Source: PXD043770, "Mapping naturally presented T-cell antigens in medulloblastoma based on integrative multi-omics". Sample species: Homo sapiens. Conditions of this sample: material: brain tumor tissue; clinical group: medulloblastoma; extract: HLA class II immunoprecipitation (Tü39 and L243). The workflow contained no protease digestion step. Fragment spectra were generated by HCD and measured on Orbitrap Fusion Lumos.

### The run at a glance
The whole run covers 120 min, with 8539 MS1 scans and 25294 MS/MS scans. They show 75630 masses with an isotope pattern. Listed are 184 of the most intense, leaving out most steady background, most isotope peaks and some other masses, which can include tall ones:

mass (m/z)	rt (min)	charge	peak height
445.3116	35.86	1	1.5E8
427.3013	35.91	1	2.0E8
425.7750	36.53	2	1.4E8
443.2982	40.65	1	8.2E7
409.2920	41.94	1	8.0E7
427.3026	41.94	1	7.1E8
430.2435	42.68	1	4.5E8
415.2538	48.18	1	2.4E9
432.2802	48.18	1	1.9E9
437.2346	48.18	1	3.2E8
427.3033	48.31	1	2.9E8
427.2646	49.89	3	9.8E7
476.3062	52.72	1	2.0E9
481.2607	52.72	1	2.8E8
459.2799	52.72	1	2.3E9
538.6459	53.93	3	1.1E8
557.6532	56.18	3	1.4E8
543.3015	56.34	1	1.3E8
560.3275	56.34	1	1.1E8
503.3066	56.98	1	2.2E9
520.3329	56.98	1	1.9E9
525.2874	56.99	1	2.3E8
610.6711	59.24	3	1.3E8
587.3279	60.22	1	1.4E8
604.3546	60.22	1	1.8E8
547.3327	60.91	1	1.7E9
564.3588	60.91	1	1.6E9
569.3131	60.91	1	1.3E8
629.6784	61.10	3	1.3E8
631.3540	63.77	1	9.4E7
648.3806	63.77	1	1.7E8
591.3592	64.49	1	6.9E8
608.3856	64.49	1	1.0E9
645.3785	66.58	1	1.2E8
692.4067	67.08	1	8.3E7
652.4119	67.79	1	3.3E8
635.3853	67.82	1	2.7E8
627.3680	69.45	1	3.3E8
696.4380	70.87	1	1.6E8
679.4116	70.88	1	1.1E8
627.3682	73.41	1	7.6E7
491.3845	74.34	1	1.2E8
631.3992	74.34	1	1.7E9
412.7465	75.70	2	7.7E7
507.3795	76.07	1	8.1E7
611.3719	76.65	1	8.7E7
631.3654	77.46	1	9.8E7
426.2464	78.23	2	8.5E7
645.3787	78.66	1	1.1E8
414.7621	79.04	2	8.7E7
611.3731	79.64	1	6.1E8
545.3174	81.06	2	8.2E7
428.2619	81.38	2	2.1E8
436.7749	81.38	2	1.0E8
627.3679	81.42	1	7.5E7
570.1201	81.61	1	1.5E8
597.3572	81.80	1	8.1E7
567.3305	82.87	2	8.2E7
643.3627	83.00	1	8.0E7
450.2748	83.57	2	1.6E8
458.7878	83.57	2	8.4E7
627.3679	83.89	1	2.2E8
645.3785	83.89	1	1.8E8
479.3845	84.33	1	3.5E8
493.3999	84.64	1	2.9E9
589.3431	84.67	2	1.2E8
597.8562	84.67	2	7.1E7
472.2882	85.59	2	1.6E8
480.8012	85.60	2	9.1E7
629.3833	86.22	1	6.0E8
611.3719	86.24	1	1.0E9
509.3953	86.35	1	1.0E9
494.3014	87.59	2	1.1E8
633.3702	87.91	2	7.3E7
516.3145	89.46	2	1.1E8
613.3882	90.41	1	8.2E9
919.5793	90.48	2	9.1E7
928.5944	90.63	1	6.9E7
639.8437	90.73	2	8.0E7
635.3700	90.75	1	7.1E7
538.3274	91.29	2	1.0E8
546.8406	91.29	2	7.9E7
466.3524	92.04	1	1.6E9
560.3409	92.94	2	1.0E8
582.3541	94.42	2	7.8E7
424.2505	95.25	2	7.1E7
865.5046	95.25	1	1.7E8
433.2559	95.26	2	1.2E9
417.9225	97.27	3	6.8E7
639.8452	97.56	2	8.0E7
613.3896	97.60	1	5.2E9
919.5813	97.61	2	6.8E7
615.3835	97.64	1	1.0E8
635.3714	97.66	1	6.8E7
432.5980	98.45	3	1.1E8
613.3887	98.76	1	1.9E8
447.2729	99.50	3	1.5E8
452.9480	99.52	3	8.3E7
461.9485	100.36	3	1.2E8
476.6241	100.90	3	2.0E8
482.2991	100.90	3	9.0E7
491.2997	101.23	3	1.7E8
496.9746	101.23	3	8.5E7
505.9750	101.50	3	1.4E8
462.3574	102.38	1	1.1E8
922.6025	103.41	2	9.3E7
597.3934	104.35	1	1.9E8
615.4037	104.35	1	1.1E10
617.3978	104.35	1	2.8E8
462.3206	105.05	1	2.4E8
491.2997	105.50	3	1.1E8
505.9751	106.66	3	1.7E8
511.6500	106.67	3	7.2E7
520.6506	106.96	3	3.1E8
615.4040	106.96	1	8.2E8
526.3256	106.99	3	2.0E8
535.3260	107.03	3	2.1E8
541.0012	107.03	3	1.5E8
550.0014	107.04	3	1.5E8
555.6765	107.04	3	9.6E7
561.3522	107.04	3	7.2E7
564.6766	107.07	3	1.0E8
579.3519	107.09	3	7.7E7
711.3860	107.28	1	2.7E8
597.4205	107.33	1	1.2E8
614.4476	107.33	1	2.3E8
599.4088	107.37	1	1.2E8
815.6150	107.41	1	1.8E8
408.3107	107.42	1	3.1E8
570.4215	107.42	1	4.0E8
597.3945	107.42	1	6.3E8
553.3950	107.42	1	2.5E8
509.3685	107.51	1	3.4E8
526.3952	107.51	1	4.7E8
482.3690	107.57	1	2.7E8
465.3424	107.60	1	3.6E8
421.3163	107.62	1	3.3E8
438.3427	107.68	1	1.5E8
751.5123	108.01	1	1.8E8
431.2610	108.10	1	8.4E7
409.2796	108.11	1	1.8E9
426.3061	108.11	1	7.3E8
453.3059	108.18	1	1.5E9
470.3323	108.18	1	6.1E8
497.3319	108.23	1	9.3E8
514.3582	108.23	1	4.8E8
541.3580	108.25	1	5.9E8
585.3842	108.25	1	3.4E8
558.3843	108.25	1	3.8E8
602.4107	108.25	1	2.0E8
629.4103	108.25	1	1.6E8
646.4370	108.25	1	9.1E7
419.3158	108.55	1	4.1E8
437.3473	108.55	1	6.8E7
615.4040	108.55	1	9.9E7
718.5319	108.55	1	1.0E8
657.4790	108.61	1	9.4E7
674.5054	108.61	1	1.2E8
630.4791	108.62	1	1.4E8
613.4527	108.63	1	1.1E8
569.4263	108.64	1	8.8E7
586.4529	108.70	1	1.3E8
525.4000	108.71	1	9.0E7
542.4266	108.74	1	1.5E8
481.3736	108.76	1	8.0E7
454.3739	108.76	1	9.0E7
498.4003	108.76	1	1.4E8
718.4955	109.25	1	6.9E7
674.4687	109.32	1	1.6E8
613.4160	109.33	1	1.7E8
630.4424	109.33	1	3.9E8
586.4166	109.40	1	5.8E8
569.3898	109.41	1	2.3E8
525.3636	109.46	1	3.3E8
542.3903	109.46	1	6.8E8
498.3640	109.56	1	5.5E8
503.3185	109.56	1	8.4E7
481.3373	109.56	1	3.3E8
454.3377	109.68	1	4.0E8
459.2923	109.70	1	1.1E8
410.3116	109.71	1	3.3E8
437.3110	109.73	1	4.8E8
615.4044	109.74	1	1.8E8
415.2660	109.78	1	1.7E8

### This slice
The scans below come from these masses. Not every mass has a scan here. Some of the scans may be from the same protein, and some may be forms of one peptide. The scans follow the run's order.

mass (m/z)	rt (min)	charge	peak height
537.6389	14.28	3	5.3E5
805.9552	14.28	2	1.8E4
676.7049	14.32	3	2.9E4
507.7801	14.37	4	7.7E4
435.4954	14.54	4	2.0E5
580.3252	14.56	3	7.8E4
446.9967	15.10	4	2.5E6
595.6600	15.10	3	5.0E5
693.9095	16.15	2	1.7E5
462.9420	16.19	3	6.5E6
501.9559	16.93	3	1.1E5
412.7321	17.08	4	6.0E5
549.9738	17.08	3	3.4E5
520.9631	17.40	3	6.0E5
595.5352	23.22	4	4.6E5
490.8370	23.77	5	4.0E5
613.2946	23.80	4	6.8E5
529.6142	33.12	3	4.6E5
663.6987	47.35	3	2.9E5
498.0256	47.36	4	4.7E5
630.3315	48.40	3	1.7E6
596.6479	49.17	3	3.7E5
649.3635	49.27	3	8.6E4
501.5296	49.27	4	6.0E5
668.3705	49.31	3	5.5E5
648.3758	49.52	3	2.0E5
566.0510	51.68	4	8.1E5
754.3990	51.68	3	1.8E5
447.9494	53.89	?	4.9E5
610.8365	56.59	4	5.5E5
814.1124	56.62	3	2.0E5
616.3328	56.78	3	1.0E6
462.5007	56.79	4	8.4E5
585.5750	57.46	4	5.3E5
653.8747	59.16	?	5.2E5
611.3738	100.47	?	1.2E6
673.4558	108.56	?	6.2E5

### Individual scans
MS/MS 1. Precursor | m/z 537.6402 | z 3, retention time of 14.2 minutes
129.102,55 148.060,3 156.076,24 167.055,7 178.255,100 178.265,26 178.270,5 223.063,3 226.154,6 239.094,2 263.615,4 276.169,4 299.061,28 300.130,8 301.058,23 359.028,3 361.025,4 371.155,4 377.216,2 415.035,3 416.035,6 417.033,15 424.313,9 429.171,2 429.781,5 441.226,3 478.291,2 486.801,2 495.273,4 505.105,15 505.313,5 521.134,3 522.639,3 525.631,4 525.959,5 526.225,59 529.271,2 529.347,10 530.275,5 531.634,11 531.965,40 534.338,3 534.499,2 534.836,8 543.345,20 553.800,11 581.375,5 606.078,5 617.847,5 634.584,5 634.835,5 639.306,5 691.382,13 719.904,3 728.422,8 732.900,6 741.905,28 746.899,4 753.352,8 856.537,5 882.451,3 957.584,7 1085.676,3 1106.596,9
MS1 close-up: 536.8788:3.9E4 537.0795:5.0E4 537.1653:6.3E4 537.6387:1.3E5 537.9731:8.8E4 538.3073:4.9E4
Peak assignments: y1 +H (156.076) | y3 +GS (300.130) | y4 +E (429.171) | y5 +P (526.225) | y5++ (263.615) | y6 +I (639.306) | y7 +N (753.352) | y8++ +K (441.226) | y10 +PK (1106.596) | y10++ (553.800) | y11++ +K (617.847) | y12++ +F (691.382) | y13++ +T (741.905) | b3 +KTF (377.216) | b4 +K (505.313) | b7++ +PKK (429.781) | b8++ +N (486.801) | b9 +I (1085.676) | b9++ (543.345) | b13++ (728.422) | y13-H2O++ (732.900) | b8-NH3++ (478.291) | b9-H2O++ (534.338) | b9-NH3++ (534.836) | b13-NH3++ (719.904) | prec-H2O+++ (531.634) | prec-NH3+++ (531.965) | int. KP (226.154) | int. FK (276.169) | int. PEGS (371.155) | int. PKKNI (581.375)
Matches:
  KTFKPKKNIPEGSH, 0.99

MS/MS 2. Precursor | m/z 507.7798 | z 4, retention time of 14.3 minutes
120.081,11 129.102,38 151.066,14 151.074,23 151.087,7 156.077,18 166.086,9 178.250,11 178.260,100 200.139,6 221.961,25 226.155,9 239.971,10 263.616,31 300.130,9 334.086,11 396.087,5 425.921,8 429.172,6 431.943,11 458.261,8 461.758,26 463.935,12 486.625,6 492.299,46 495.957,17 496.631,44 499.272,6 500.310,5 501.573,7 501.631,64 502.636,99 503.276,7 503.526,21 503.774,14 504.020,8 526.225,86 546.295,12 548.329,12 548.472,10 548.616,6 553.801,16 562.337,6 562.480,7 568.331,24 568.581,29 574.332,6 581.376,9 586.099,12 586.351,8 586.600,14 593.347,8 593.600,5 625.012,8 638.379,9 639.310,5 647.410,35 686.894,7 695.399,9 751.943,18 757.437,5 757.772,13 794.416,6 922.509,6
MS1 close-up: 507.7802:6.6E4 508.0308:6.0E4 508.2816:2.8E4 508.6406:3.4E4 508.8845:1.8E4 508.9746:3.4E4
Against scan 1, this peptide measures about 417.19 Da heavier. The peaks in common include scan 1's y1, y3, y4, y5, y5++, y6 and y10++. Shifted by that mass, divided by the ion's charge: that scan's b3 to 794.416 (b7 here), b4 to 922.509 (b8 here), b7++ to 638.379 (b11++ here), b8++ to 695.399 (b12++ here), b9++ to 751.943 (b13++ here).
Peak assignments: y1 +H (156.077) | y3 +GS (300.130) | y4 +E (429.172) | y5 +P (526.225) | y5++ (263.616) | y6 +I (639.310) | y10++ (553.801) | b5 (546.295) | b7 +TF (794.416) | b8 +K (922.509) | b8++ (461.758) | b10++ +PK (574.332) | b11++ +K (638.379) | b11+++ (425.921) | b12++ +N (695.399) | b12+++ (463.935) | b13++ +I (751.943) | b13+++ (501.631) | b17+++ (625.012) | b12-NH3++ (686.894) | prec-H2O++++ (503.276) | prec-NH3++++ (503.526) | int. PKKNI (581.376) | immonium F (120.081) | prec-NH3++++ 13C (503.774)
Matches:
  SRSSKTFKPKKNIPEGSH, 0.99

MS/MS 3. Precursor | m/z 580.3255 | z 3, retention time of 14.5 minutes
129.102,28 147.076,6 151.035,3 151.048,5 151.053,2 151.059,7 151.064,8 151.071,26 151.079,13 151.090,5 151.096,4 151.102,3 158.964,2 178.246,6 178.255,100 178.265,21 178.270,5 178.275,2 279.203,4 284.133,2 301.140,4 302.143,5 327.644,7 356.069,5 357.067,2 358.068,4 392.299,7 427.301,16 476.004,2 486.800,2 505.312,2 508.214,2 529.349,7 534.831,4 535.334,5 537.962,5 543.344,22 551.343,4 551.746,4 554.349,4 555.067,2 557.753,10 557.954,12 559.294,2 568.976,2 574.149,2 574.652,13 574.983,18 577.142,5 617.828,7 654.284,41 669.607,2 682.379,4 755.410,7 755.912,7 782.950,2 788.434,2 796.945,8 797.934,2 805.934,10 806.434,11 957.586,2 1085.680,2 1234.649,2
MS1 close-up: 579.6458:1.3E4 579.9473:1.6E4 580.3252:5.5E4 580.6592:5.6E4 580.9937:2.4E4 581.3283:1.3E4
Relative to scan 1, the neutral mass is about 128.06 Da heavier. Shared peaks include that scan's b4, b8++, b9 and b9++. Shifted by that mass, divided by the ion's charge: that scan's y1 to 284.133 (y2 here), y5 to 654.284 (y6 here), y5++ to 327.644 (y6++ here), y10 to 1234.649 (y11 here), y10++ to 617.828 (y11++ here).
Peak assignments: y1 +Q (147.076) | y2 +H (284.133) | y6 (654.284) | y6++ (327.644) | y11 (1234.649) | y11++ (617.828) | y13++ +FK (755.410) | y14++ +T (805.934) | b4 (505.312) | b8++ (486.800) | b9 +I (1085.680) | b9++ (543.344) | b14++ (796.945) | b9-NH3++ (534.831) | b14-NH3++ (788.434) | prec-NH3+++ (574.652) | int. PEGSH (508.214) | b9-NH3++ 13C (535.334) | prec-NH3+++ 13C (574.983) | y13++ 13C (755.912) | y14++ 13C (806.434)
Matches:
  KTFKPKKNIPEGSHQ, 0.99

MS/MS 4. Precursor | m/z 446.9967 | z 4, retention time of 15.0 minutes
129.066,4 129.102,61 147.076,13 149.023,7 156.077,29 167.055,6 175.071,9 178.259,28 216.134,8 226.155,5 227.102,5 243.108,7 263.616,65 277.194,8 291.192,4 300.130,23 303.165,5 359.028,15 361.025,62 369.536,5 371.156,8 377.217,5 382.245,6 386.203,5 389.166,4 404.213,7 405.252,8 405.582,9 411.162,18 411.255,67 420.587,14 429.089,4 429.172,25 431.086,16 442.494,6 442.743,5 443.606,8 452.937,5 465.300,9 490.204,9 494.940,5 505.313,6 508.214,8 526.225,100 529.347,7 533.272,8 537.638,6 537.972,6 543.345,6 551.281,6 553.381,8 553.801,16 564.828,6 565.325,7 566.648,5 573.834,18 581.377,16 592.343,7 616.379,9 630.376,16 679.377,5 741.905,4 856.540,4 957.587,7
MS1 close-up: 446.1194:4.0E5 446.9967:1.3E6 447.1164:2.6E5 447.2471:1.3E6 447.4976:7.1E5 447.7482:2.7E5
Against scan 1, the neutral mass is about 174.06 Da heavier. Recurring here: scan 1's y1, y3, y4, y5, y5++, y10++ and y13++. Moved by the same mass, divided by the ion's charge: scan 1's b3 to 551.281 (b5 here), b4 to 679.377 (b6 here), b8++ to 573.834 (b10++ here), b9++ to 630.376 (b11++ here).
Peak assignments: y1 +H (156.077) | y2 +S (243.108) | y3 +G (300.130) | y4 +E (429.172) | y5 +P (526.225) | y5++ (263.616) | y10++ (553.801) | y10+++ (369.536) | y13++ +TFK (741.905) | y13+++ (494.940) | y14+++ +K (537.638) | y15+++ +S (566.648) | b2 +SS (175.071) | b3 +K (303.165) | b4 +T (404.213) | b5 +F (551.281) | b6 +K (679.377) | b10++ (573.834) | b11++ +I (630.376) | b11+++ (420.587) | b12+++ +P (452.937) | y4-H2O (411.162) | y5-H2O (508.214) | b4-H2O (386.203) | b5-H2O (533.272) | b10-H2O++ (564.828) | b10-NH3++ (565.325) | a2 (147.076) | prec-H2O++++ (442.494) | prec-NH3++++ (442.743) | int. SK (216.134) | int. KP (226.155) | int. PE (227.102) | int. PEGS (371.156) | int. KTF (377.217) | int. KTFK (505.313) | int. PKKNI (581.377) | y14+++ 13C (537.972)
Matches:
  SSKTFKPKKNIPEGSH, 0.99

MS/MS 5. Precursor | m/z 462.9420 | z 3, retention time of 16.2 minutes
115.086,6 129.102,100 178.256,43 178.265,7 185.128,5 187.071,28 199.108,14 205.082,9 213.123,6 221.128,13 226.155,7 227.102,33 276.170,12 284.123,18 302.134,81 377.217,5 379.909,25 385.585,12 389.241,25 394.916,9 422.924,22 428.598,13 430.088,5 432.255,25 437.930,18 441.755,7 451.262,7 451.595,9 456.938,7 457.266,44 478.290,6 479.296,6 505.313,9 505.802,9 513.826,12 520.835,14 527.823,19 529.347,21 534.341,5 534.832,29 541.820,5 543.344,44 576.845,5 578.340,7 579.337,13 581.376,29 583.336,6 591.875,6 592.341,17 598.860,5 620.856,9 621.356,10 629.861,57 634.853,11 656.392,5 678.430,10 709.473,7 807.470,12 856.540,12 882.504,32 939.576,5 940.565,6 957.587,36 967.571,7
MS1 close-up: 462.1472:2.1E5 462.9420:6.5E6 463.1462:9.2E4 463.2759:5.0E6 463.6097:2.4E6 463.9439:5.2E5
Against scan 1, this peptide measures about 224.09 Da lighter. Shared peaks include scan 1's b3, b4 and b9++. Shifted by that mass, divided by the ion's charge: scan 1's y4 to 205.082 (y2 here), y5 to 302.134 (y3 here), y10 to 882.504 (y8 here), y10++ to 441.755 (y8++ here), y11++ to 505.802 (y9++ here).
Peak assignments: y2 +EG (205.082) | y3 +P (302.134) | y8 (882.504) | y8++ (441.755) | y9++ +K (505.802) | y10++ +F (579.337) | y11++ +T (629.861) | b3 +KTF (377.217) | b4 +K (505.313) | b9++ (543.344) | b10++ +P (591.875) | b11++ +E (656.392) | y2-H2O (187.071) | y3-H2O (284.123) | y11-H2O++ (620.856) | b2-NH3 (213.123) | b8-NH3++ (478.290) | b9-H2O++ (534.341) | b9-NH3++ (534.832) | prec-H2O+++ (456.938) | prec-NH3+++ (457.266) | int. PKKNI (581.376) | int. PKKNIP (678.430) | y11-H2O++ 13C (621.356)
Matches:
  KTFKPKKNIPEG, 0.99

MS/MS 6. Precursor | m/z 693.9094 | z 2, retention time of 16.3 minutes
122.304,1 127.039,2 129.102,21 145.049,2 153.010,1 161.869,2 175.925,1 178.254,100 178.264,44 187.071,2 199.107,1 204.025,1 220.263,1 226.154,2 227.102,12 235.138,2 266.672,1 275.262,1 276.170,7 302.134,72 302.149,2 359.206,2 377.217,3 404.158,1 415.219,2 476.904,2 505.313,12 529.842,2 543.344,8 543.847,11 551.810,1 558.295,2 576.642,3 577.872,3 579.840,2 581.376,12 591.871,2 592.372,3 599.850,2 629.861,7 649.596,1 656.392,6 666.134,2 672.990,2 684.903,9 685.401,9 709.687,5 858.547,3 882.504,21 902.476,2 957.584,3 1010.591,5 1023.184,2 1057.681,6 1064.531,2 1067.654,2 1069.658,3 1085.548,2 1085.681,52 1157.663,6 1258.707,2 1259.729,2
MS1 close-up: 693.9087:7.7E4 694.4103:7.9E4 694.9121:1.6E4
The same neutral mass as scan 5, at another charge and at about the same time. Shared peaks include that scan's b3, b4, b9++, b10++, b11++, y3, y8 and y11++.
Peak assignments: y3 +PEG (302.134) | y4 +I (415.219) | y8 (882.504) | y9 +K (1010.591) | y10 +F (1157.663) | y11 +T (1258.707) | y11++ (629.861) | b3 +KTF (377.217) | b4 +K (505.313) | b7 +PKK (858.547) | b9 +NI (1085.681) | b9++ (543.344) | b10++ +P (591.871) | b11++ +E (656.392) | y2-H2O (187.071) | b3-H2O (359.206) | a9 (1057.681) | prec-H2O++ (684.903) | prec-NH3++ (685.401) | int. PE-CO (199.107) | int. KP (226.154) | int. PE (227.102) | int. FK (276.170) | int. PKKNI (581.376) | b9++ 13C (543.847)
Matches:
  KTFKPKKNIPEG, 0.99

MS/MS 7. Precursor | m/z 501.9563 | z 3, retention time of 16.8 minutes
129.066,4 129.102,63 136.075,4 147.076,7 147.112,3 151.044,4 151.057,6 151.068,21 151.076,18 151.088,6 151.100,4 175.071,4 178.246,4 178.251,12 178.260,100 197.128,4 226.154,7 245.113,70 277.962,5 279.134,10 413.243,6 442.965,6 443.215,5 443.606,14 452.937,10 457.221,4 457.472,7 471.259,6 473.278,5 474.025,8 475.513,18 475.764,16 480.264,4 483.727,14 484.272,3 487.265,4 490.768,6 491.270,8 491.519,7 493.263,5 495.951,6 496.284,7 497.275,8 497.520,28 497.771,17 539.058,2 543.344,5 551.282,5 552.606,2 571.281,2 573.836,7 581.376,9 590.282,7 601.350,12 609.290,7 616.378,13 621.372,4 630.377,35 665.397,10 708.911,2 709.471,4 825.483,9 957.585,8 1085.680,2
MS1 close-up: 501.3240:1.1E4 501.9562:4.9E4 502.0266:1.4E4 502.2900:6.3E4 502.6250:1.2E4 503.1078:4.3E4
Relative to scan 4, this peptide measures about 281.11 Da lighter. Shared peaks include scan 4's b2, b5, b10++ and b11++. Shifted by that mass, divided by the ion's charge: scan 4's y5 to 245.113 (y2 here), y10++ to 413.243 (y7++ here), y13++ to 601.350 (y10++ here).
Peak assignments: y2 +PE (245.113) | y7 (825.483) | y7++ (413.243) | y10++ +TFK (601.350) | y11++ +K (665.397) | y12++ +S (708.911) | b2 +SS (175.071) | b5 +KTF (551.282) | b10++ (573.836) | b11++ +I (630.377) | b11-H2O++ (621.372) | a2 (147.076) | prec-H2O+++ (495.951) | prec-NH3+++ (496.284) | int. PKKNI (581.376)
Matches:
  SSKTFKPKKNIPE, 0.99

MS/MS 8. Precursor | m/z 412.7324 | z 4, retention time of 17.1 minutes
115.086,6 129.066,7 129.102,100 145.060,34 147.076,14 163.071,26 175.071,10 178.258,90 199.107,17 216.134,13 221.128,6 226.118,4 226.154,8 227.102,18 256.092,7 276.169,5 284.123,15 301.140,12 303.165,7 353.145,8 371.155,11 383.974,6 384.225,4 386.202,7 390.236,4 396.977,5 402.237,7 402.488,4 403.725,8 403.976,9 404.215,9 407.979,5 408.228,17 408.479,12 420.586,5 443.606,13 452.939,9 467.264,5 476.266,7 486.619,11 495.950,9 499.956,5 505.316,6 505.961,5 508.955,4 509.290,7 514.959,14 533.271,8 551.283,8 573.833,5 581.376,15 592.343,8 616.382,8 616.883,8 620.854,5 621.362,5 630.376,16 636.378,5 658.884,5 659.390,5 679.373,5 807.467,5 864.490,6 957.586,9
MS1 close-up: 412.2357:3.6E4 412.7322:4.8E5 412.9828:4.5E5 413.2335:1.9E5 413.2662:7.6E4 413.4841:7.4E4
Compared with scan 4, the neutral mass is about 137.06 Da lighter. Shared peaks include scan 4's b3, b4, b5, b6, b10++, b11++, b11+++ and b12+++. Moved by the same mass: scan 4's y3 to 163.071 (y2 here).
Peak assignments: y2 +GS (163.071) | b2 +SS (175.071) | b3 +K (303.165) | b4 +T (404.215) | b5 +F (551.283) | b6 +K (679.373) | b10++ (573.833) | b11++ +I (630.376) | b11+++ (420.586) | b12+++ +P (452.939) | b13+++ +E (495.950) | b14+++ +G (514.959) | y2-H2O (145.060) | y4-H2O (371.155) | y9-H2O++ (476.266) | b4-H2O (386.202) | b5-H2O (533.271) | a2 (147.076) | prec-H2O++++ (408.228) | prec-NH3++++ (408.479) | int. PEG (284.123) | int. KTFK (505.316) | int. PKKNI (581.376)
Matches:
  SSKTFKPKKNIPEGS, 0.99

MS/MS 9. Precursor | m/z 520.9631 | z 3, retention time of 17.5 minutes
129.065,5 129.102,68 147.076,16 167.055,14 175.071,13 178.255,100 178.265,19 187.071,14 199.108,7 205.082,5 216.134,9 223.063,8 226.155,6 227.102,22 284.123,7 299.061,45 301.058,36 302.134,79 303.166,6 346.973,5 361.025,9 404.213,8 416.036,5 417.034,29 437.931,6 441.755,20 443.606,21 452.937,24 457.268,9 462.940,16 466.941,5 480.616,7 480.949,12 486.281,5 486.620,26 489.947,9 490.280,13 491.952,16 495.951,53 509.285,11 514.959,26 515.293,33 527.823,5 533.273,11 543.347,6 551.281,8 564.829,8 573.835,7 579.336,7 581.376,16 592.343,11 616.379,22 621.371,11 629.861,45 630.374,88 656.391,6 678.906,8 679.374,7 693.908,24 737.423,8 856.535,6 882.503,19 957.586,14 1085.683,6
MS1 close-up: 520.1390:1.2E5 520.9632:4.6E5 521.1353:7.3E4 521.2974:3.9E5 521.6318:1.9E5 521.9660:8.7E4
Relative to scan 7, this peptide measures about 57.02 Da heavier. The peaks in common include scan 7's b2, b5, b10++ and b11++. Shifted by that mass, divided by the ion's charge: that scan's y2 to 302.134 (y3 here), y7 to 882.503 (y8 here), y7++ to 441.755 (y8++ here), y10++ to 629.861 (y11++ here), y11++ to 693.908 (y12++ here).
Peak assignments: y2 +EG (205.082) | y3 +P (302.134) | y8 (882.503) | y8++ (441.755) | y10++ +FK (579.336) | y11++ +T (629.861) | y12++ +K (693.908) | y12+++ (462.940) | y13++ +S (737.423) | y13+++ (491.952) | b2 +SS (175.071) | b3 +K (303.166) | b4 +T (404.213) | b5 +F (551.281) | b6 +K (679.374) | b10++ (573.835) | b11++ +I (630.374) | b12++ +P (678.906) | y2-H2O (187.071) | y3-H2O (284.123) | b5-H2O (533.273) | b10-H2O++ (564.829) | b11-H2O++ (621.371) | a2 (147.076) | prec-H2O+++ (514.959) | int. PE-CO (199.108) | int. SK (216.134) | int. KP (226.155) | int. PE (227.102) | int. PKKNI (581.376) | prec-H2O+++ 13C (515.293)
Matches:
  SSKTFKPKKNIPEG, 0.99

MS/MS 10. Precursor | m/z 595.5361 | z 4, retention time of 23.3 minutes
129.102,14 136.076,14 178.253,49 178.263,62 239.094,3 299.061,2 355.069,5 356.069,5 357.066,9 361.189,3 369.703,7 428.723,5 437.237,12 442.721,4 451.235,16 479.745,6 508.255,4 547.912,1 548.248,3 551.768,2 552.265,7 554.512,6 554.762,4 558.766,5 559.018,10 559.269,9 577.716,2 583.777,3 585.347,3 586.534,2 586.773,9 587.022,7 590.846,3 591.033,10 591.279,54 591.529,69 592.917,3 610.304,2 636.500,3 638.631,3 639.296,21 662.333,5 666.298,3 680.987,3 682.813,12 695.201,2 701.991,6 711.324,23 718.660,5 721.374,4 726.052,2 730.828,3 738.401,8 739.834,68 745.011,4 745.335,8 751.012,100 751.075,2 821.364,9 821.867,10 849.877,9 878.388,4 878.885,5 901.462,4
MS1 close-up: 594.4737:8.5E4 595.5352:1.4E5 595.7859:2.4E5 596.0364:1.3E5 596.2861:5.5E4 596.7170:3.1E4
Peak assignments: y10++ (552.265) | y12++ +SS (639.296) | y13++ +S (682.813) | y14++ +G (711.324) | y15++ +G (739.834) | y16++ +Y (821.364) | y16+++ (547.912) | y17++ +G (849.877) | y18++ +G (878.388) | y21+++ +RNQ (718.660) | y22+++ +P (751.012) | b7 (738.401) | b7++ (369.703) | b8 +Y (901.462) | b8++ (451.235) | b9++ +G (479.745) | b10++ +G (508.255) | b11++ +S (551.768) | y6-NH3 (662.333) | y15-H2O++ (730.828) | b7-NH3 (721.374) | b7-NH3++ (361.189) | b8-NH3++ (442.721) | b12-NH3++ (586.773) | prec-H2O++++ (591.033) | prec-NH3++++ (591.279) | int. PRNQGG (610.304) | immonium Y (136.076) | y16+++ 13C (548.248) | prec-NH3++++ 13C (591.529) | y16++ 13C (821.867) | y18++ 13C (878.885)
Matches:
  KPRNQGGYGGSSSSSSYGSGRRF, 0.90

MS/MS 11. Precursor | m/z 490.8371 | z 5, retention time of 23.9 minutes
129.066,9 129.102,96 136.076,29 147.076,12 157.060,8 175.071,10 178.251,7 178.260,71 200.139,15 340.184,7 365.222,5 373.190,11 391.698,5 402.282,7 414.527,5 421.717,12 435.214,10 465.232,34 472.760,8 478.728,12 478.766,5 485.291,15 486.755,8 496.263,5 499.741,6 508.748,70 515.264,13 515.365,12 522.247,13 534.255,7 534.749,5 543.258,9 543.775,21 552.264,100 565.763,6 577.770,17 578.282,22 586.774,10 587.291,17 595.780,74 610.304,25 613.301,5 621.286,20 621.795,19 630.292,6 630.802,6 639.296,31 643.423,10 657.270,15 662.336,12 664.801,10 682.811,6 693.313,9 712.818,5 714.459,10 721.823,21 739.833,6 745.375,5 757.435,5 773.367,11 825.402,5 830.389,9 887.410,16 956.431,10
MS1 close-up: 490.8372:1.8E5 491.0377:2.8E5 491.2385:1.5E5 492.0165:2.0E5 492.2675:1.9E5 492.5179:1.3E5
Compared with scan 10, the neutral mass is about 71.03 Da heavier. Recurring here: scan 10's y10++, y12++, y13++ and y15++. Shifted by that mass, divided by the ion's charge: that scan's b8++ to 486.755 (b9++ here), b9++ to 515.264 (b10++ here), b10++ to 543.775 (b11++ here), b11++ to 587.291 (b12++ here).
Peak assignments: y6++ (340.184) | y7++ +Y (421.717) | y8++ +S (465.232) | y9++ +S (508.748) | y10++ +S (552.264) | y11++ +S (595.780) | y12++ +S (639.296) | y13++ +S (682.811) | y15++ +GG (739.833) | b2 +AK (200.139) | b9++ (486.755) | b10++ +G (515.264) | b11++ +G (543.775) | b12++ +S (587.291) | b13++ +S (630.802) | y6-NH3 (662.336) | y7-NH3 (825.402) | y9-H2O++ (499.741) | y10-H2O++ (543.258) | y11-H2O++ (586.774) | y12-H2O++ (630.292) | b12-H2O++ (578.282) | b13-H2O++ (621.795) | int. SS-CO (147.076) | int. SS-H2O (157.060) | int. SS (175.071) | int. PRNQ (496.263) | int. PRNQGG (610.304) | immonium Y (136.076)
Matches:
  AKPRNQGGYGGSSSSSSYGSGRRF, 0.90

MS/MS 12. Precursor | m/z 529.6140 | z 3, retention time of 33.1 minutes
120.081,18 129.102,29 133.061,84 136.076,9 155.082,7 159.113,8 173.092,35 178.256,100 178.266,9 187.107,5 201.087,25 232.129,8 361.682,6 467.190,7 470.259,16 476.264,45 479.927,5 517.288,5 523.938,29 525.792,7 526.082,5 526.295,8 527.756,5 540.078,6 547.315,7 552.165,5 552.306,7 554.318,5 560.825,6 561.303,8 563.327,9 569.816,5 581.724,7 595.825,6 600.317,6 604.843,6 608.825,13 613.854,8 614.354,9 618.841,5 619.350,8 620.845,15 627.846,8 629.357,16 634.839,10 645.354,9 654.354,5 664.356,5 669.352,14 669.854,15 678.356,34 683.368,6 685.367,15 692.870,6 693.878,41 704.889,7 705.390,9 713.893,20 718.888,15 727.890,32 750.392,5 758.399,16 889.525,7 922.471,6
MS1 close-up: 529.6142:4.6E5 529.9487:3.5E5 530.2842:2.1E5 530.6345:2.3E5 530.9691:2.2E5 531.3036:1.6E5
Peak assignments: y1 +N (133.061) | y2 +V (232.129) | y10++ (560.825) | y11++ +H (629.357) | y12++ +E (693.878) | y13++ +E (758.399) | b2 +AE (201.087) | b4 +EH (467.190) | b6++ +VR (361.682) | b8 +VT (922.471) | b9++ +K (525.792) | b10++ +A (561.303) | b11++ +F (634.839) | b12++ +S (678.356) | b13++ +V (727.890) | y11-NH3++ (620.845) | y12-NH3++ (685.367) | b10-H2O++ (552.306) | b12-H2O++ (669.352) | b13-H2O++ (718.888) | a2 (173.092) | prec-NH3+++ (523.938) | int. SV-CO (159.113) | int. SV (187.107) | immonium F (120.081) | b9++ 13C (526.295) | b12-H2O++ 13C (669.854)
Matches:
  AEEHVRVTKAFSVN, 0.99

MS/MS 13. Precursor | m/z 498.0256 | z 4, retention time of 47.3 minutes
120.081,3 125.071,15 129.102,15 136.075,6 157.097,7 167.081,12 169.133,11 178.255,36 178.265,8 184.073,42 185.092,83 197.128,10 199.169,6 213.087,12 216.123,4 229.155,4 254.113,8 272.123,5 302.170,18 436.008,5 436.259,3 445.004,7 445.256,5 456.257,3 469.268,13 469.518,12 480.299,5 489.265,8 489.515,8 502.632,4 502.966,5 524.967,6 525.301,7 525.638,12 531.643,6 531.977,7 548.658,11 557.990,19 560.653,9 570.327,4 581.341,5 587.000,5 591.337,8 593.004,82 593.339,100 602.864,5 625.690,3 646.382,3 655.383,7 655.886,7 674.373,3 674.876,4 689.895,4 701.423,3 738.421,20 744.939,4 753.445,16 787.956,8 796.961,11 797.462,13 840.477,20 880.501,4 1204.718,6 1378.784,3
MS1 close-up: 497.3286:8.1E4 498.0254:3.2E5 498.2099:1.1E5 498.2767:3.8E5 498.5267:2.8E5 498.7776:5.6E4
Peak assignments: y3 +PVS (302.170) | y10++ (591.337) | y11++ +K (655.383) | y13++ +PV (753.445) | y13+++ (502.632) | y14++ +S (796.961) | y14+++ (531.643) | y15++ +S (840.477) | y15+++ (560.653) | y16+++ +P (593.004) | y16++++ (445.004) | y17++++ +P (469.268) | b2 +DP (213.087) | y11-H2O++ (646.382) | y14-H2O++ (787.956) | a2 (185.092) | int. PV-CO (169.133) | int. PV (197.128) | int. PSS-H2O (254.113) | int. PSS (272.123) | immonium Y (136.075) | y16++++ 13C (445.256) | y17++++ 13C (469.518) | y13+++ 13C (502.966) | y14+++ 13C (531.977) | y16+++ 13C (593.339) | y11++ 13C (655.886) | y14++ 13C (797.462)
Matches:
  DPPSSPVKGYRIVYKPVS, 0.90

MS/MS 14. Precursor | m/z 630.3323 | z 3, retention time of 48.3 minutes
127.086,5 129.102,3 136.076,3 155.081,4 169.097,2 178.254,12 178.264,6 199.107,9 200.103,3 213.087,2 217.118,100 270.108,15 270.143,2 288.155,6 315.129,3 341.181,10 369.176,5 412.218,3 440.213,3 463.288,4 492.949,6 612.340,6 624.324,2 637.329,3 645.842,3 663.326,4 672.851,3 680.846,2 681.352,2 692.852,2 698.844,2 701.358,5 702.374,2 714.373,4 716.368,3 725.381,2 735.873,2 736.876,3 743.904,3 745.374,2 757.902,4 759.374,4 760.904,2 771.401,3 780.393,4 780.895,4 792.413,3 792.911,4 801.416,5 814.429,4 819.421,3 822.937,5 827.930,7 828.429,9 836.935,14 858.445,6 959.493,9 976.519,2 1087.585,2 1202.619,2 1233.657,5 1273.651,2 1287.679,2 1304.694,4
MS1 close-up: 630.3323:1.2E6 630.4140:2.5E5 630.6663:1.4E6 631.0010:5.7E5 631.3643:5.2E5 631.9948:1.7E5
Peak assignments: y2 +PT (217.118) | y3 +A (288.155) | y13++ (725.381) | y14++ +A (760.904) | b2 +GP (155.081) | b3 +D (270.108) | b4 +V (369.176) | b5 +A (440.213) | b7 +YR (759.374) | b8 +V (858.445) | b9 +T (959.493) | b10 +K (1087.585) | b11 +D (1202.619) | b12 +A (1273.651) | b12++ (637.329) | b13++ +Q (701.358) | b14++ +L (757.902) | b15++ +S (801.416) | b16++ +A (836.935) | y2-H2O (199.107) | y3-H2O (270.143) | b15-H2O++ (792.413) | b15-NH3++ (792.911) | b16-H2O++ (827.930) | b16-NH3++ (828.429) | a2 (127.086) | a4 (341.181) | a5 (412.218) | prec-H2O+++ (624.324) | int. AP (169.097) | int. AQ (200.103) | int. PD (213.087) | int. DAQ (315.129) | immonium Y (136.076)
Matches:
  GPDVAYRVTKDAQLSAPT, 0.99

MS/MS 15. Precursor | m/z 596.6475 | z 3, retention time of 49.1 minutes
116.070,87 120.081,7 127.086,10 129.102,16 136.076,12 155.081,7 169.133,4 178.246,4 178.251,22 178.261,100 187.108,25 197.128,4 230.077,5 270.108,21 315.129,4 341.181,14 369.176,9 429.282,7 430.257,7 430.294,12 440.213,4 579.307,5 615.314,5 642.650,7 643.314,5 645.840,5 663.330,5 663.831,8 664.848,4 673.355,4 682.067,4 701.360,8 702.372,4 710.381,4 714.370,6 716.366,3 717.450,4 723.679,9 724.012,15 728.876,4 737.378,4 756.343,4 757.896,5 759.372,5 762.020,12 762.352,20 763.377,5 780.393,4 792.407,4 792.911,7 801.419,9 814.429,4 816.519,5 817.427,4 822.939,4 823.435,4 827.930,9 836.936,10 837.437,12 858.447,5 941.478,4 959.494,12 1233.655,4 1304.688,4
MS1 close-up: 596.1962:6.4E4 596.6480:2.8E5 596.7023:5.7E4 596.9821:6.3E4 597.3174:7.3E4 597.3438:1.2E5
Relative to scan 14, the neutral mass is about 101.05 Da lighter. The peaks in common include scan 14's b4, b5, b7, b8, b9, b14++, b15++ and b16++. Shifted by that mass, divided by the ion's charge: that scan's y14++ to 710.381 (y13++ here).
Peak assignments: y1 +P (116.070) | y2 +A (187.108) | y13++ (710.381) | y15++ +DV (817.427) | b2 +GP (155.081) | b3 +D (270.108) | b4 +V (369.176) | b5 +A (440.213) | b7 +YR (759.372) | b8 +V (858.447) | b9 +T (959.494) | b14++ (757.896) | b15++ +S (801.419) | b16++ +A (836.936) | b9-H2O (941.478) | b15-H2O++ (792.407) | b15-NH3++ (792.911) | b16-H2O++ (827.930) | a2 (127.086) | a4 (341.181) | int. DAQ (315.129) | immonium Y (136.076) | b16++ 13C (837.437)
Matches:
  GPDVAYRVTKDAQLSAP, 0.99

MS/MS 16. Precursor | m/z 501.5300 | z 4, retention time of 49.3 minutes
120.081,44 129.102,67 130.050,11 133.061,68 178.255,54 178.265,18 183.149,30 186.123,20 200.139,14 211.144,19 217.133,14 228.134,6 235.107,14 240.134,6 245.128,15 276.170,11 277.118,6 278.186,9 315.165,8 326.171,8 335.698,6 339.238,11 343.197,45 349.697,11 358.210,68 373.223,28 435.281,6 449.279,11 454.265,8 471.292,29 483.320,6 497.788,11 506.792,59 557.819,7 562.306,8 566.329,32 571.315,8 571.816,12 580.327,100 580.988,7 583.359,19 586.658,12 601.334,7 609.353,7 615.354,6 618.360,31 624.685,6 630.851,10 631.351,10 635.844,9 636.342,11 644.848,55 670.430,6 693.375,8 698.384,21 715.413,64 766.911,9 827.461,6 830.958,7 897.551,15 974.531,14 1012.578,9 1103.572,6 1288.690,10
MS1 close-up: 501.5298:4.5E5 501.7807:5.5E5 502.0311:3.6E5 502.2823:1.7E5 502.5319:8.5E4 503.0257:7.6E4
Peak assignments: y1 +N (133.061) | y3 +PI (343.197) | y4 +K (471.292) | y5 +F (618.360) | y6 +P (715.413) | y6++ (358.210) | b2 +GK (186.123) | b3 +E (315.165) | b6 +KKV (670.430) | b8 +NI (897.551) | b8++ (449.279) | b9 +D (1012.578) | b9++ (506.792) | b10++ +F (580.327) | b11 +E (1288.690) | b11++ (644.848) | b12++ +P (693.375) | b13++ +F (766.911) | b14++ +K (830.958) | b15+++ +P (586.658) | y2-H2O (228.134) | y3-NH3 (326.171) | y4-NH3 (454.265) | y5-NH3 (601.334) | y6-NH3 (698.384) | y6-NH3++ (349.697) | b9-H2O++ (497.788) | b10-NH3++ (571.816) | b11-H2O++ (635.844) | int. PI-CO (183.149) | int. PI (211.144) | int. PF-CO (217.133) | int. PF (245.128) | int. FK (276.170) | int. FE (277.118) | int. KPI (339.238) | int. PFK (373.223) | int. PFKPI (583.359) | immonium F (120.081) | b11-H2O++ 13C (636.342)
Matches:
  GKEKKVNIDFEPFKPIN, 0.99

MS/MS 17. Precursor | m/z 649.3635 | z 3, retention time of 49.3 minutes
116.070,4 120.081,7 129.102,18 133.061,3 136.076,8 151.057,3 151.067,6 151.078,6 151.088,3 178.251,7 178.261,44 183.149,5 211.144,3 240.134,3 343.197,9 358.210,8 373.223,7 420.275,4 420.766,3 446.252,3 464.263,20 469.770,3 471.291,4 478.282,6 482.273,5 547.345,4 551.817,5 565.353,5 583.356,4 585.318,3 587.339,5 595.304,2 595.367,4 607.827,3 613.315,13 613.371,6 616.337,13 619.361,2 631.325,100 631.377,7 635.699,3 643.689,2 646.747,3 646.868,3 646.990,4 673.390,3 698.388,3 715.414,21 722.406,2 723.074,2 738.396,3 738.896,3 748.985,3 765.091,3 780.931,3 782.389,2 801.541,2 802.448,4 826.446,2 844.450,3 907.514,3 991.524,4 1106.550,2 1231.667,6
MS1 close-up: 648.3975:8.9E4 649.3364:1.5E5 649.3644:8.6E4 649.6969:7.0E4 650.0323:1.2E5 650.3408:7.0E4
Relative to scan 16, this peptide measures about 57.02 Da lighter. Shared peaks include scan 16's y1, y3, y4, y6 and y6++. Shifted by that mass, divided by the ion's charge: that scan's b8++ to 420.766 (b7++ here), b9++ to 478.282 (b8++ here), b10++ to 551.817 (b9++ here), b11 to 1231.667 (b10 here), b11++ to 616.337 (b10++ here).
Peak assignments: y1 +N (133.061) | y3 +PI (343.197) | y4 +K (471.291) | y6 +PF (715.414) | y6++ (358.210) | y7 +E (844.450) | y8 +F (991.524) | y9 +D (1106.550) | y13++ (780.931) | b7++ (420.766) | b8++ +D (478.282) | b9++ +F (551.817) | b10 +E (1231.667) | b10++ (616.337) | b12++ +PF (738.396) | b13++ +K (802.448) | b15++ +PI (907.514) | y6-NH3 (698.388) | y7-H2O (826.446) | b2-H2O (240.134) | b8-NH3++ (469.770) | b10-NH3++ (607.827) | prec-NH3+++ (643.689) | int. PFK (373.223) | int. PFKPI (583.356) | immonium F (120.081) | b12++ 13C (738.896)
Matches:
  KEKKVNIDFEPFKPIN, 0.99

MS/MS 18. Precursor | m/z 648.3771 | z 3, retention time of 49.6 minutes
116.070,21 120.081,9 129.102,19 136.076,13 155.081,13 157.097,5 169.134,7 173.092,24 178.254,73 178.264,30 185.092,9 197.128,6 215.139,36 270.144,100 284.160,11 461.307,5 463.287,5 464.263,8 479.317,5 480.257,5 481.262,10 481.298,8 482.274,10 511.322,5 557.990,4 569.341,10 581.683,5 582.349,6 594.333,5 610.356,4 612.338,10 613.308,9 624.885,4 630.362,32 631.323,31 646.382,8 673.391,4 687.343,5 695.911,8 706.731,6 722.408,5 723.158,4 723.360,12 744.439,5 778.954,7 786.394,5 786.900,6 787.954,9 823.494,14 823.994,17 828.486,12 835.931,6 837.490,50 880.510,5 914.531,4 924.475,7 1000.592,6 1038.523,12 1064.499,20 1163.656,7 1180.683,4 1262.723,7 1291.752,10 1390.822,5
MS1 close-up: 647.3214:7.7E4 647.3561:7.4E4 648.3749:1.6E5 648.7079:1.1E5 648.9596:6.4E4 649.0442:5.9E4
Peak assignments: y1 +P (116.070) | y2 +G (173.092) | y3 +P (270.144) | b2 +SP (185.092) | b3 +V (284.160) | b9 (1000.592) | b10 +Y (1163.656) | b11 +K (1291.752) | b11++ (646.382) | b13++ +PV (744.439) | b14++ +S (787.954) | b15++ +V (837.490) | b17++ +PG (914.531) | y2-H2O (155.081) | y11-H2O++ (569.341) | b14-H2O++ (778.954) | b15-H2O++ (828.486) | a2 (157.097) | immonium Y (136.076)
Matches:
  SPVKGYRIVYKPVSVPGP, 0.98

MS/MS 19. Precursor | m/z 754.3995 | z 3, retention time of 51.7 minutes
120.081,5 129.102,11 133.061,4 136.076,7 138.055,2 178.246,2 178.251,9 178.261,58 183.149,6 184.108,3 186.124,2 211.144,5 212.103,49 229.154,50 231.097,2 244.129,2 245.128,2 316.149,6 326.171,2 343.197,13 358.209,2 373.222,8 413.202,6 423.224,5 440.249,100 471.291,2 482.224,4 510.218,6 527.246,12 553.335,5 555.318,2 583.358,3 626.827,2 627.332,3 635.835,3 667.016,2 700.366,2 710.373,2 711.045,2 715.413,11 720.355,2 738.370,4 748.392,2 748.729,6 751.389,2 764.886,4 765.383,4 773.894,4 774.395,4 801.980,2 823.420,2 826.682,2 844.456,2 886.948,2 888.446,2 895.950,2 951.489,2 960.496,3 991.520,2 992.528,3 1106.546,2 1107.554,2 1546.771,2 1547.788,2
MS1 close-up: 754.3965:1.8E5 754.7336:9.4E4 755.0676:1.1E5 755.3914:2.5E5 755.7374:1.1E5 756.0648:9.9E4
Against scan 16, the neutral mass is about 258.09 Da heavier. Shared peaks include that scan's y1, y3, y4, y6 and y6++. Moved by the same mass, divided by the ion's charge: that scan's b9++ to 635.835 (b11++ here), b11 to 1546.771 (b13 here), b11++ to 773.894 (b13++ here), b13++ to 895.950 (b15++ here).
Peak assignments: y1 +N (133.061) | y3 +PI (343.197) | y4 +K (471.291) | y6 +PF (715.413) | y6++ (358.209) | y7 +E (844.456) | y8 +F (991.520) | y9 +D (1106.546) | b11++ (635.835) | b13 +FE (1546.771) | b13++ (773.894) | b15++ +PF (895.950) | y3-NH3 (326.171) | b11-H2O++ (626.827) | b12-H2O++ (700.366) | b13-H2O++ (764.886) | b13-NH3++ (765.383) | b15-H2O++ (886.948) | b16-NH3++ (951.489) | a2 (231.097) | prec-H2O+++ (748.392) | immonium F (120.081) | b11-H2O++ 13C (627.332) | b13++ 13C (774.395) | y8 13C (992.528) | y9 13C (1107.554)
Matches:
  EEGKEKKVNIDFEPFKPIN, 0.90

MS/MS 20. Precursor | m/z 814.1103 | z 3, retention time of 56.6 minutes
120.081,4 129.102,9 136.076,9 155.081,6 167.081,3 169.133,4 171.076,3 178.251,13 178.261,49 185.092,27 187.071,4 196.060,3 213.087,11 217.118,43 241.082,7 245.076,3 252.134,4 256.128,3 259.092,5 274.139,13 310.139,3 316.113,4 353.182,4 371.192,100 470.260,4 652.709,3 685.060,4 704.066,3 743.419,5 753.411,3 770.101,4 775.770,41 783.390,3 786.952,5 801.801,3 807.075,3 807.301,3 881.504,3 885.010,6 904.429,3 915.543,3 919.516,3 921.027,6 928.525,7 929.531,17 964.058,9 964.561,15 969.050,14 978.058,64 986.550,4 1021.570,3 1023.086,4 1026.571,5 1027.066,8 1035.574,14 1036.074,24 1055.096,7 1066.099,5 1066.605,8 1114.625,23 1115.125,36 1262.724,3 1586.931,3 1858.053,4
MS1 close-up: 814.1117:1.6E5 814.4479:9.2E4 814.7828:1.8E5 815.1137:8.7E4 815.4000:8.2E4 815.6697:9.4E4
Against scan 13, this peptide measures about 451.24 Da heavier. Recurring here: scan 13's b2. Moved by the same mass, divided by the ion's charge: scan 13's y3 to 753.411 (y8 here), y15++ to 1066.099 (y20++ here), y16+++ to 743.419 (y21+++ here).
Peak assignments: y2 +PT (217.118) | y3 +G (274.139) | y4 +P (371.192) | y5 +V (470.260) | y8 +PVS (753.411) | y9 +K (881.504) | y20++ (1066.099) | y21++ +P (1114.625) | y21+++ (743.419) | y22+++ +P (775.770) | b2 +DP (213.087) | b3 +P (310.139) | b19++ (1035.574) | y3-H2O (256.128) | y4-H2O (353.182) | b19-NH3++ (1027.066) | a2 (185.092) | int. PGP (252.134) | immonium Y (136.076) | b19++ 13C (1036.074) | y20++ 13C (1066.605) | y21++ 13C (1115.125)
Matches:
  DPPSSPVKGYRIVYKPVSVPGPT, 0.80
  DPPSSVPKGYRIVYKPVSVPGPT, 0.10

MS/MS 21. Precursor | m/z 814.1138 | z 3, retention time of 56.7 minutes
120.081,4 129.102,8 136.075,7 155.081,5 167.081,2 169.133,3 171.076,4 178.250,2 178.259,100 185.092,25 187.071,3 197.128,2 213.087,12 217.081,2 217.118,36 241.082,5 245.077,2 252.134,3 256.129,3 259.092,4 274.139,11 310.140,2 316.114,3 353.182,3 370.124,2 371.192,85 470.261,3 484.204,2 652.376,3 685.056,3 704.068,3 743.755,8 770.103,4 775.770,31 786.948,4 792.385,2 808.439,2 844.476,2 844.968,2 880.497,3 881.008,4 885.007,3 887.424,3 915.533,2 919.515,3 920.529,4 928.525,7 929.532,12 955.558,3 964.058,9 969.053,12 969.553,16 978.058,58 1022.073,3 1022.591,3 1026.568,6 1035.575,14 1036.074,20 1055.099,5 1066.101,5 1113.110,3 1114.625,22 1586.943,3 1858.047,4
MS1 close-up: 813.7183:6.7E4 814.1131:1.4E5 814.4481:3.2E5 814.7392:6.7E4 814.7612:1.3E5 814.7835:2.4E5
Relative to scan 13, this peptide measures about 451.25 Da heavier. Recurring here: scan 13's b2. Shifted by that mass, divided by the ion's charge: that scan's y11++ to 881.008 (y16++ here), y14++ to 1022.591 (y19++ here), y15++ to 1066.101 (y20++ here).
Peak assignments: y2 +PT (217.118) | y3 +G (274.139) | y4 +P (371.192) | y5 +V (470.261) | y16++ (881.008) | y19++ +SPV (1022.591) | y20++ +S (1066.101) | y21++ +P (1114.625) | y22+++ +P (775.770) | b2 +DP (213.087) | b3 +P (310.140) | b5 +SS (484.204) | b19++ (1035.575) | y3-H2O (256.129) | y4-H2O (353.182) | y10-H2O (1026.568) | a2 (185.092) | prec-NH3+++ (808.439) | int. PGP (252.134) | immonium Y (136.075) | b19++ 13C (1036.074)
Matches:
  DPPSSPVKGYRIVYKPVSVPGPT, 0.85

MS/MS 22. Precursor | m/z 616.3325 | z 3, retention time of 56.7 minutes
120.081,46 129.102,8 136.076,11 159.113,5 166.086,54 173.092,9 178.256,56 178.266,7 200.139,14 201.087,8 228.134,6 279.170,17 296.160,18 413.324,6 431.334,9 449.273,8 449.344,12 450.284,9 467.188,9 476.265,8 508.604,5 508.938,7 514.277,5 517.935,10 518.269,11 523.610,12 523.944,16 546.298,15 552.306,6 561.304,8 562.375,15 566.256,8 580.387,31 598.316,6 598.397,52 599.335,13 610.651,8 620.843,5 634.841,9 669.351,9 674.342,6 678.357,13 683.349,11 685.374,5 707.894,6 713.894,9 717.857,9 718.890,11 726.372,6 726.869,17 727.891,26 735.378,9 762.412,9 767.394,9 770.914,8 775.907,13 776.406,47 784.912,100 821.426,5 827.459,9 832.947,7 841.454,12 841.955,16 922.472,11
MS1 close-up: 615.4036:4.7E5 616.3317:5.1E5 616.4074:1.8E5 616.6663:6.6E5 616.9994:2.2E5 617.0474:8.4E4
Against scan 12, the neutral mass is about 260.16 Da heavier. Recurring here: that scan's b2, b4, b8, b10++, b11++, b12++ and b13++.
Peak assignments: y1 +F (166.086) | y2 +I (279.170) | b2 +AE (201.087) | b4 +EH (467.188) | b5 +V (566.256) | b7 +RV (821.426) | b8 +T (922.472) | b10++ +KA (561.304) | b11++ +F (634.841) | b12++ +S (678.357) | b13++ +V (727.891) | b14++ +N (784.912) | b15++ +I (841.454) | b10-H2O++ (552.306) | b12-H2O++ (669.351) | b13-H2O++ (718.890) | b14-H2O++ (775.907) | b15-NH3++ (832.947) | a2 (173.092) | prec-NH3+++ (610.651) | int. KA (200.139) | int. NI (228.134) | immonium F (120.081) | b15++ 13C (841.955)
Matches:
  AEEHVRVTKAFSVNIF, 0.99

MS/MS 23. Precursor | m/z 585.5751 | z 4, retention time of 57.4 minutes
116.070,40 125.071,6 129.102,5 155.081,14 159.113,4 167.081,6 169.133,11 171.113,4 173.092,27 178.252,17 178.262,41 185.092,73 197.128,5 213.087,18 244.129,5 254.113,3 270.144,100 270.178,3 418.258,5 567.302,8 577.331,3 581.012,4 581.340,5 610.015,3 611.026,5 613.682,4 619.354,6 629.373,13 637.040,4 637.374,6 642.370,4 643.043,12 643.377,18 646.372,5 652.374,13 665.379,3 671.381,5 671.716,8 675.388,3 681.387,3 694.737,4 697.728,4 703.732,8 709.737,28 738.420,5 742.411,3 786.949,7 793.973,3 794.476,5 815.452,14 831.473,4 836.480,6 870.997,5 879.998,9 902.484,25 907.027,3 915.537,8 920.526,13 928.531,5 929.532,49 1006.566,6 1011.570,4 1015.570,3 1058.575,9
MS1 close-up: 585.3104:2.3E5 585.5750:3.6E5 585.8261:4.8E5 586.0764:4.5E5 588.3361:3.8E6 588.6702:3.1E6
Compared with scan 21, this peptide measures about 101.05 Da lighter. Recurring here: scan 21's b2. Moved by the same mass, divided by the ion's charge: that scan's y2 to 116.070 (y1 here), y3 to 173.092 (y2 here), y4 to 270.144 (y3 here), y20++ to 1015.570 (y19++ here).
Peak assignments: y1 +P (116.070) | y2 +G (173.092) | y3 +P (270.144) | y19++ (1015.570) | y20+++ +P (709.737) | b2 +DP (213.087) | y2-H2O (155.081) | y19-H2O++ (1006.566) | a2 (185.092) | int. PV-CO (169.133) | int. PV (197.128)
Matches:
  DPPSSPVKGYRIVYKPVSVPGP, 0.90

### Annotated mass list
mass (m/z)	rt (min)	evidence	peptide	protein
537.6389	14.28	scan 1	KTFKPKKNIPEGSH	MOB1A (or a close relative)
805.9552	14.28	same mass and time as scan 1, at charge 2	KTFKPKKNIPEGSH	MOB1A (or a close relative)
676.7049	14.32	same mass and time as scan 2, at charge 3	SRSSKTFKPKKNIPEGSH	MOB1A (or a close relative)
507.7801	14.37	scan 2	SRSSKTFKPKKNIPEGSH	MOB1A (or a close relative)
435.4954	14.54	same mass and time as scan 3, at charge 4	KTFKPKKNIPEGSHQ	MOB1A (or a close relative)
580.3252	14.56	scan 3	KTFKPKKNIPEGSHQ	MOB1A (or a close relative)
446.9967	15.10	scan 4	SSKTFKPKKNIPEGSH	MOB1A (or a close relative)
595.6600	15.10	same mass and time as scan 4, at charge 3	SSKTFKPKKNIPEGSH	MOB1A (or a close relative)
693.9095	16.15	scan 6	KTFKPKKNIPEG	MOB1A (or a close relative)
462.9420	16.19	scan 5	KTFKPKKNIPEG	MOB1A (or a close relative)
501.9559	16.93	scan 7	SSKTFKPKKNIPE	MOB1A (or a close relative)
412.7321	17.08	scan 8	SSKTFKPKKNIPEGS	MOB1A (or a close relative)
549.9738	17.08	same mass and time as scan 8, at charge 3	SSKTFKPKKNIPEGS	MOB1A (or a close relative)
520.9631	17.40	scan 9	SSKTFKPKKNIPEG	MOB1A (or a close relative)
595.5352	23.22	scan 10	KPRNQGGYGGSSSSSSYGSGRRF	HNRNPA1 (or a close relative)
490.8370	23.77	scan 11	AKPRNQGGYGGSSSSSSYGSGRRF	HNRNPA1 (or a close relative)
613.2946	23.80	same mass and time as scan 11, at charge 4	AKPRNQGGYGGSSSSSSYGSGRRF	HNRNPA1 (or a close relative)
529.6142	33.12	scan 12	AEEHVRVTKAFSVN	LAMP1
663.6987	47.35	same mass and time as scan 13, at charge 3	DPPSSPVKGYRIVYKPVS	COL14A1
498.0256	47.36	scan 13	DPPSSPVKGYRIVYKPVS	COL14A1
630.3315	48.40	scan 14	GPDVAYRVTKDAQLSAPT	COL5A1
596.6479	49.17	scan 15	GPDVAYRVTKDAQLSAP	COL5A1
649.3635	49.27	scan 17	KEKKVNIDFEPFKPIN	ETF1
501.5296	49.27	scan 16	GKEKKVNIDFEPFKPIN	ETF1
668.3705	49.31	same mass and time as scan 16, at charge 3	GKEKKVNIDFEPFKPIN	ETF1
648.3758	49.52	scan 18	SPVKGYRIVYKPVSVPGP	COL14A1
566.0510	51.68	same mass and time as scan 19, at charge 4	EEGKEKKVNIDFEPFKPIN	ETF1
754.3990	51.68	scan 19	EEGKEKKVNIDFEPFKPIN	ETF1
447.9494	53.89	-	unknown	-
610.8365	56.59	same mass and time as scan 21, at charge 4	DPPSSPVKGYRIVYKPVSVPGPT	COL14A1
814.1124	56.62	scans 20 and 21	DPPSSPVKGYRIVYKPVSVPGPT	COL14A1
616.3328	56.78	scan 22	AEEHVRVTKAFSVNIF	LAMP1
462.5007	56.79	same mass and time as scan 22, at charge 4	AEEHVRVTKAFSVNIF	LAMP1
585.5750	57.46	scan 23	DPPSSPVKGYRIVYKPVSVPGP	COL14A1
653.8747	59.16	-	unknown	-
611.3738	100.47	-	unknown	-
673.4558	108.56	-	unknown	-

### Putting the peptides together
- Scans 1, 2, 3, 4, 5, 6, 7, 8 and 9: 8 peptides of MOB kinase activator 1A (MOB1A, Q9H8S9). These scans cover residues 7-25 of its 216 residues. Each could also come from a close relative.
- Scans 10 and 11: 2 peptides of Heterogeneous nuclear ribonucleoprotein A1 (HNRNPA1, P09651). These scans cover residues 349-372 of its 372 residues. Each could also come from a close relative.
- Scans 12 and 22: 2 peptides of Lysosome-associated membrane glycoprotein 1 (LAMP1, P11279). These scans cover residues 340-355 of its 417 residues.
- Scans 13, 18, 21 and 23: 4 peptides of Collagen alpha-1(XIV) chain (COL14A1, Q05707). These scans cover residues 850-872 of its 1796 residues. Scan 20 may belong here too.
- Scans 14 and 15: 2 peptides of Collagen alpha-1(V) chain (COL5A1, P20908). These scans cover residues 70-87 of its 1838 residues.
- Scans 16, 17 and 19: 3 peptides of Eukaryotic peptide chain release factor subunit 1 (ETF1, P62495). These scans cover residues 103-121 of its 437 residues.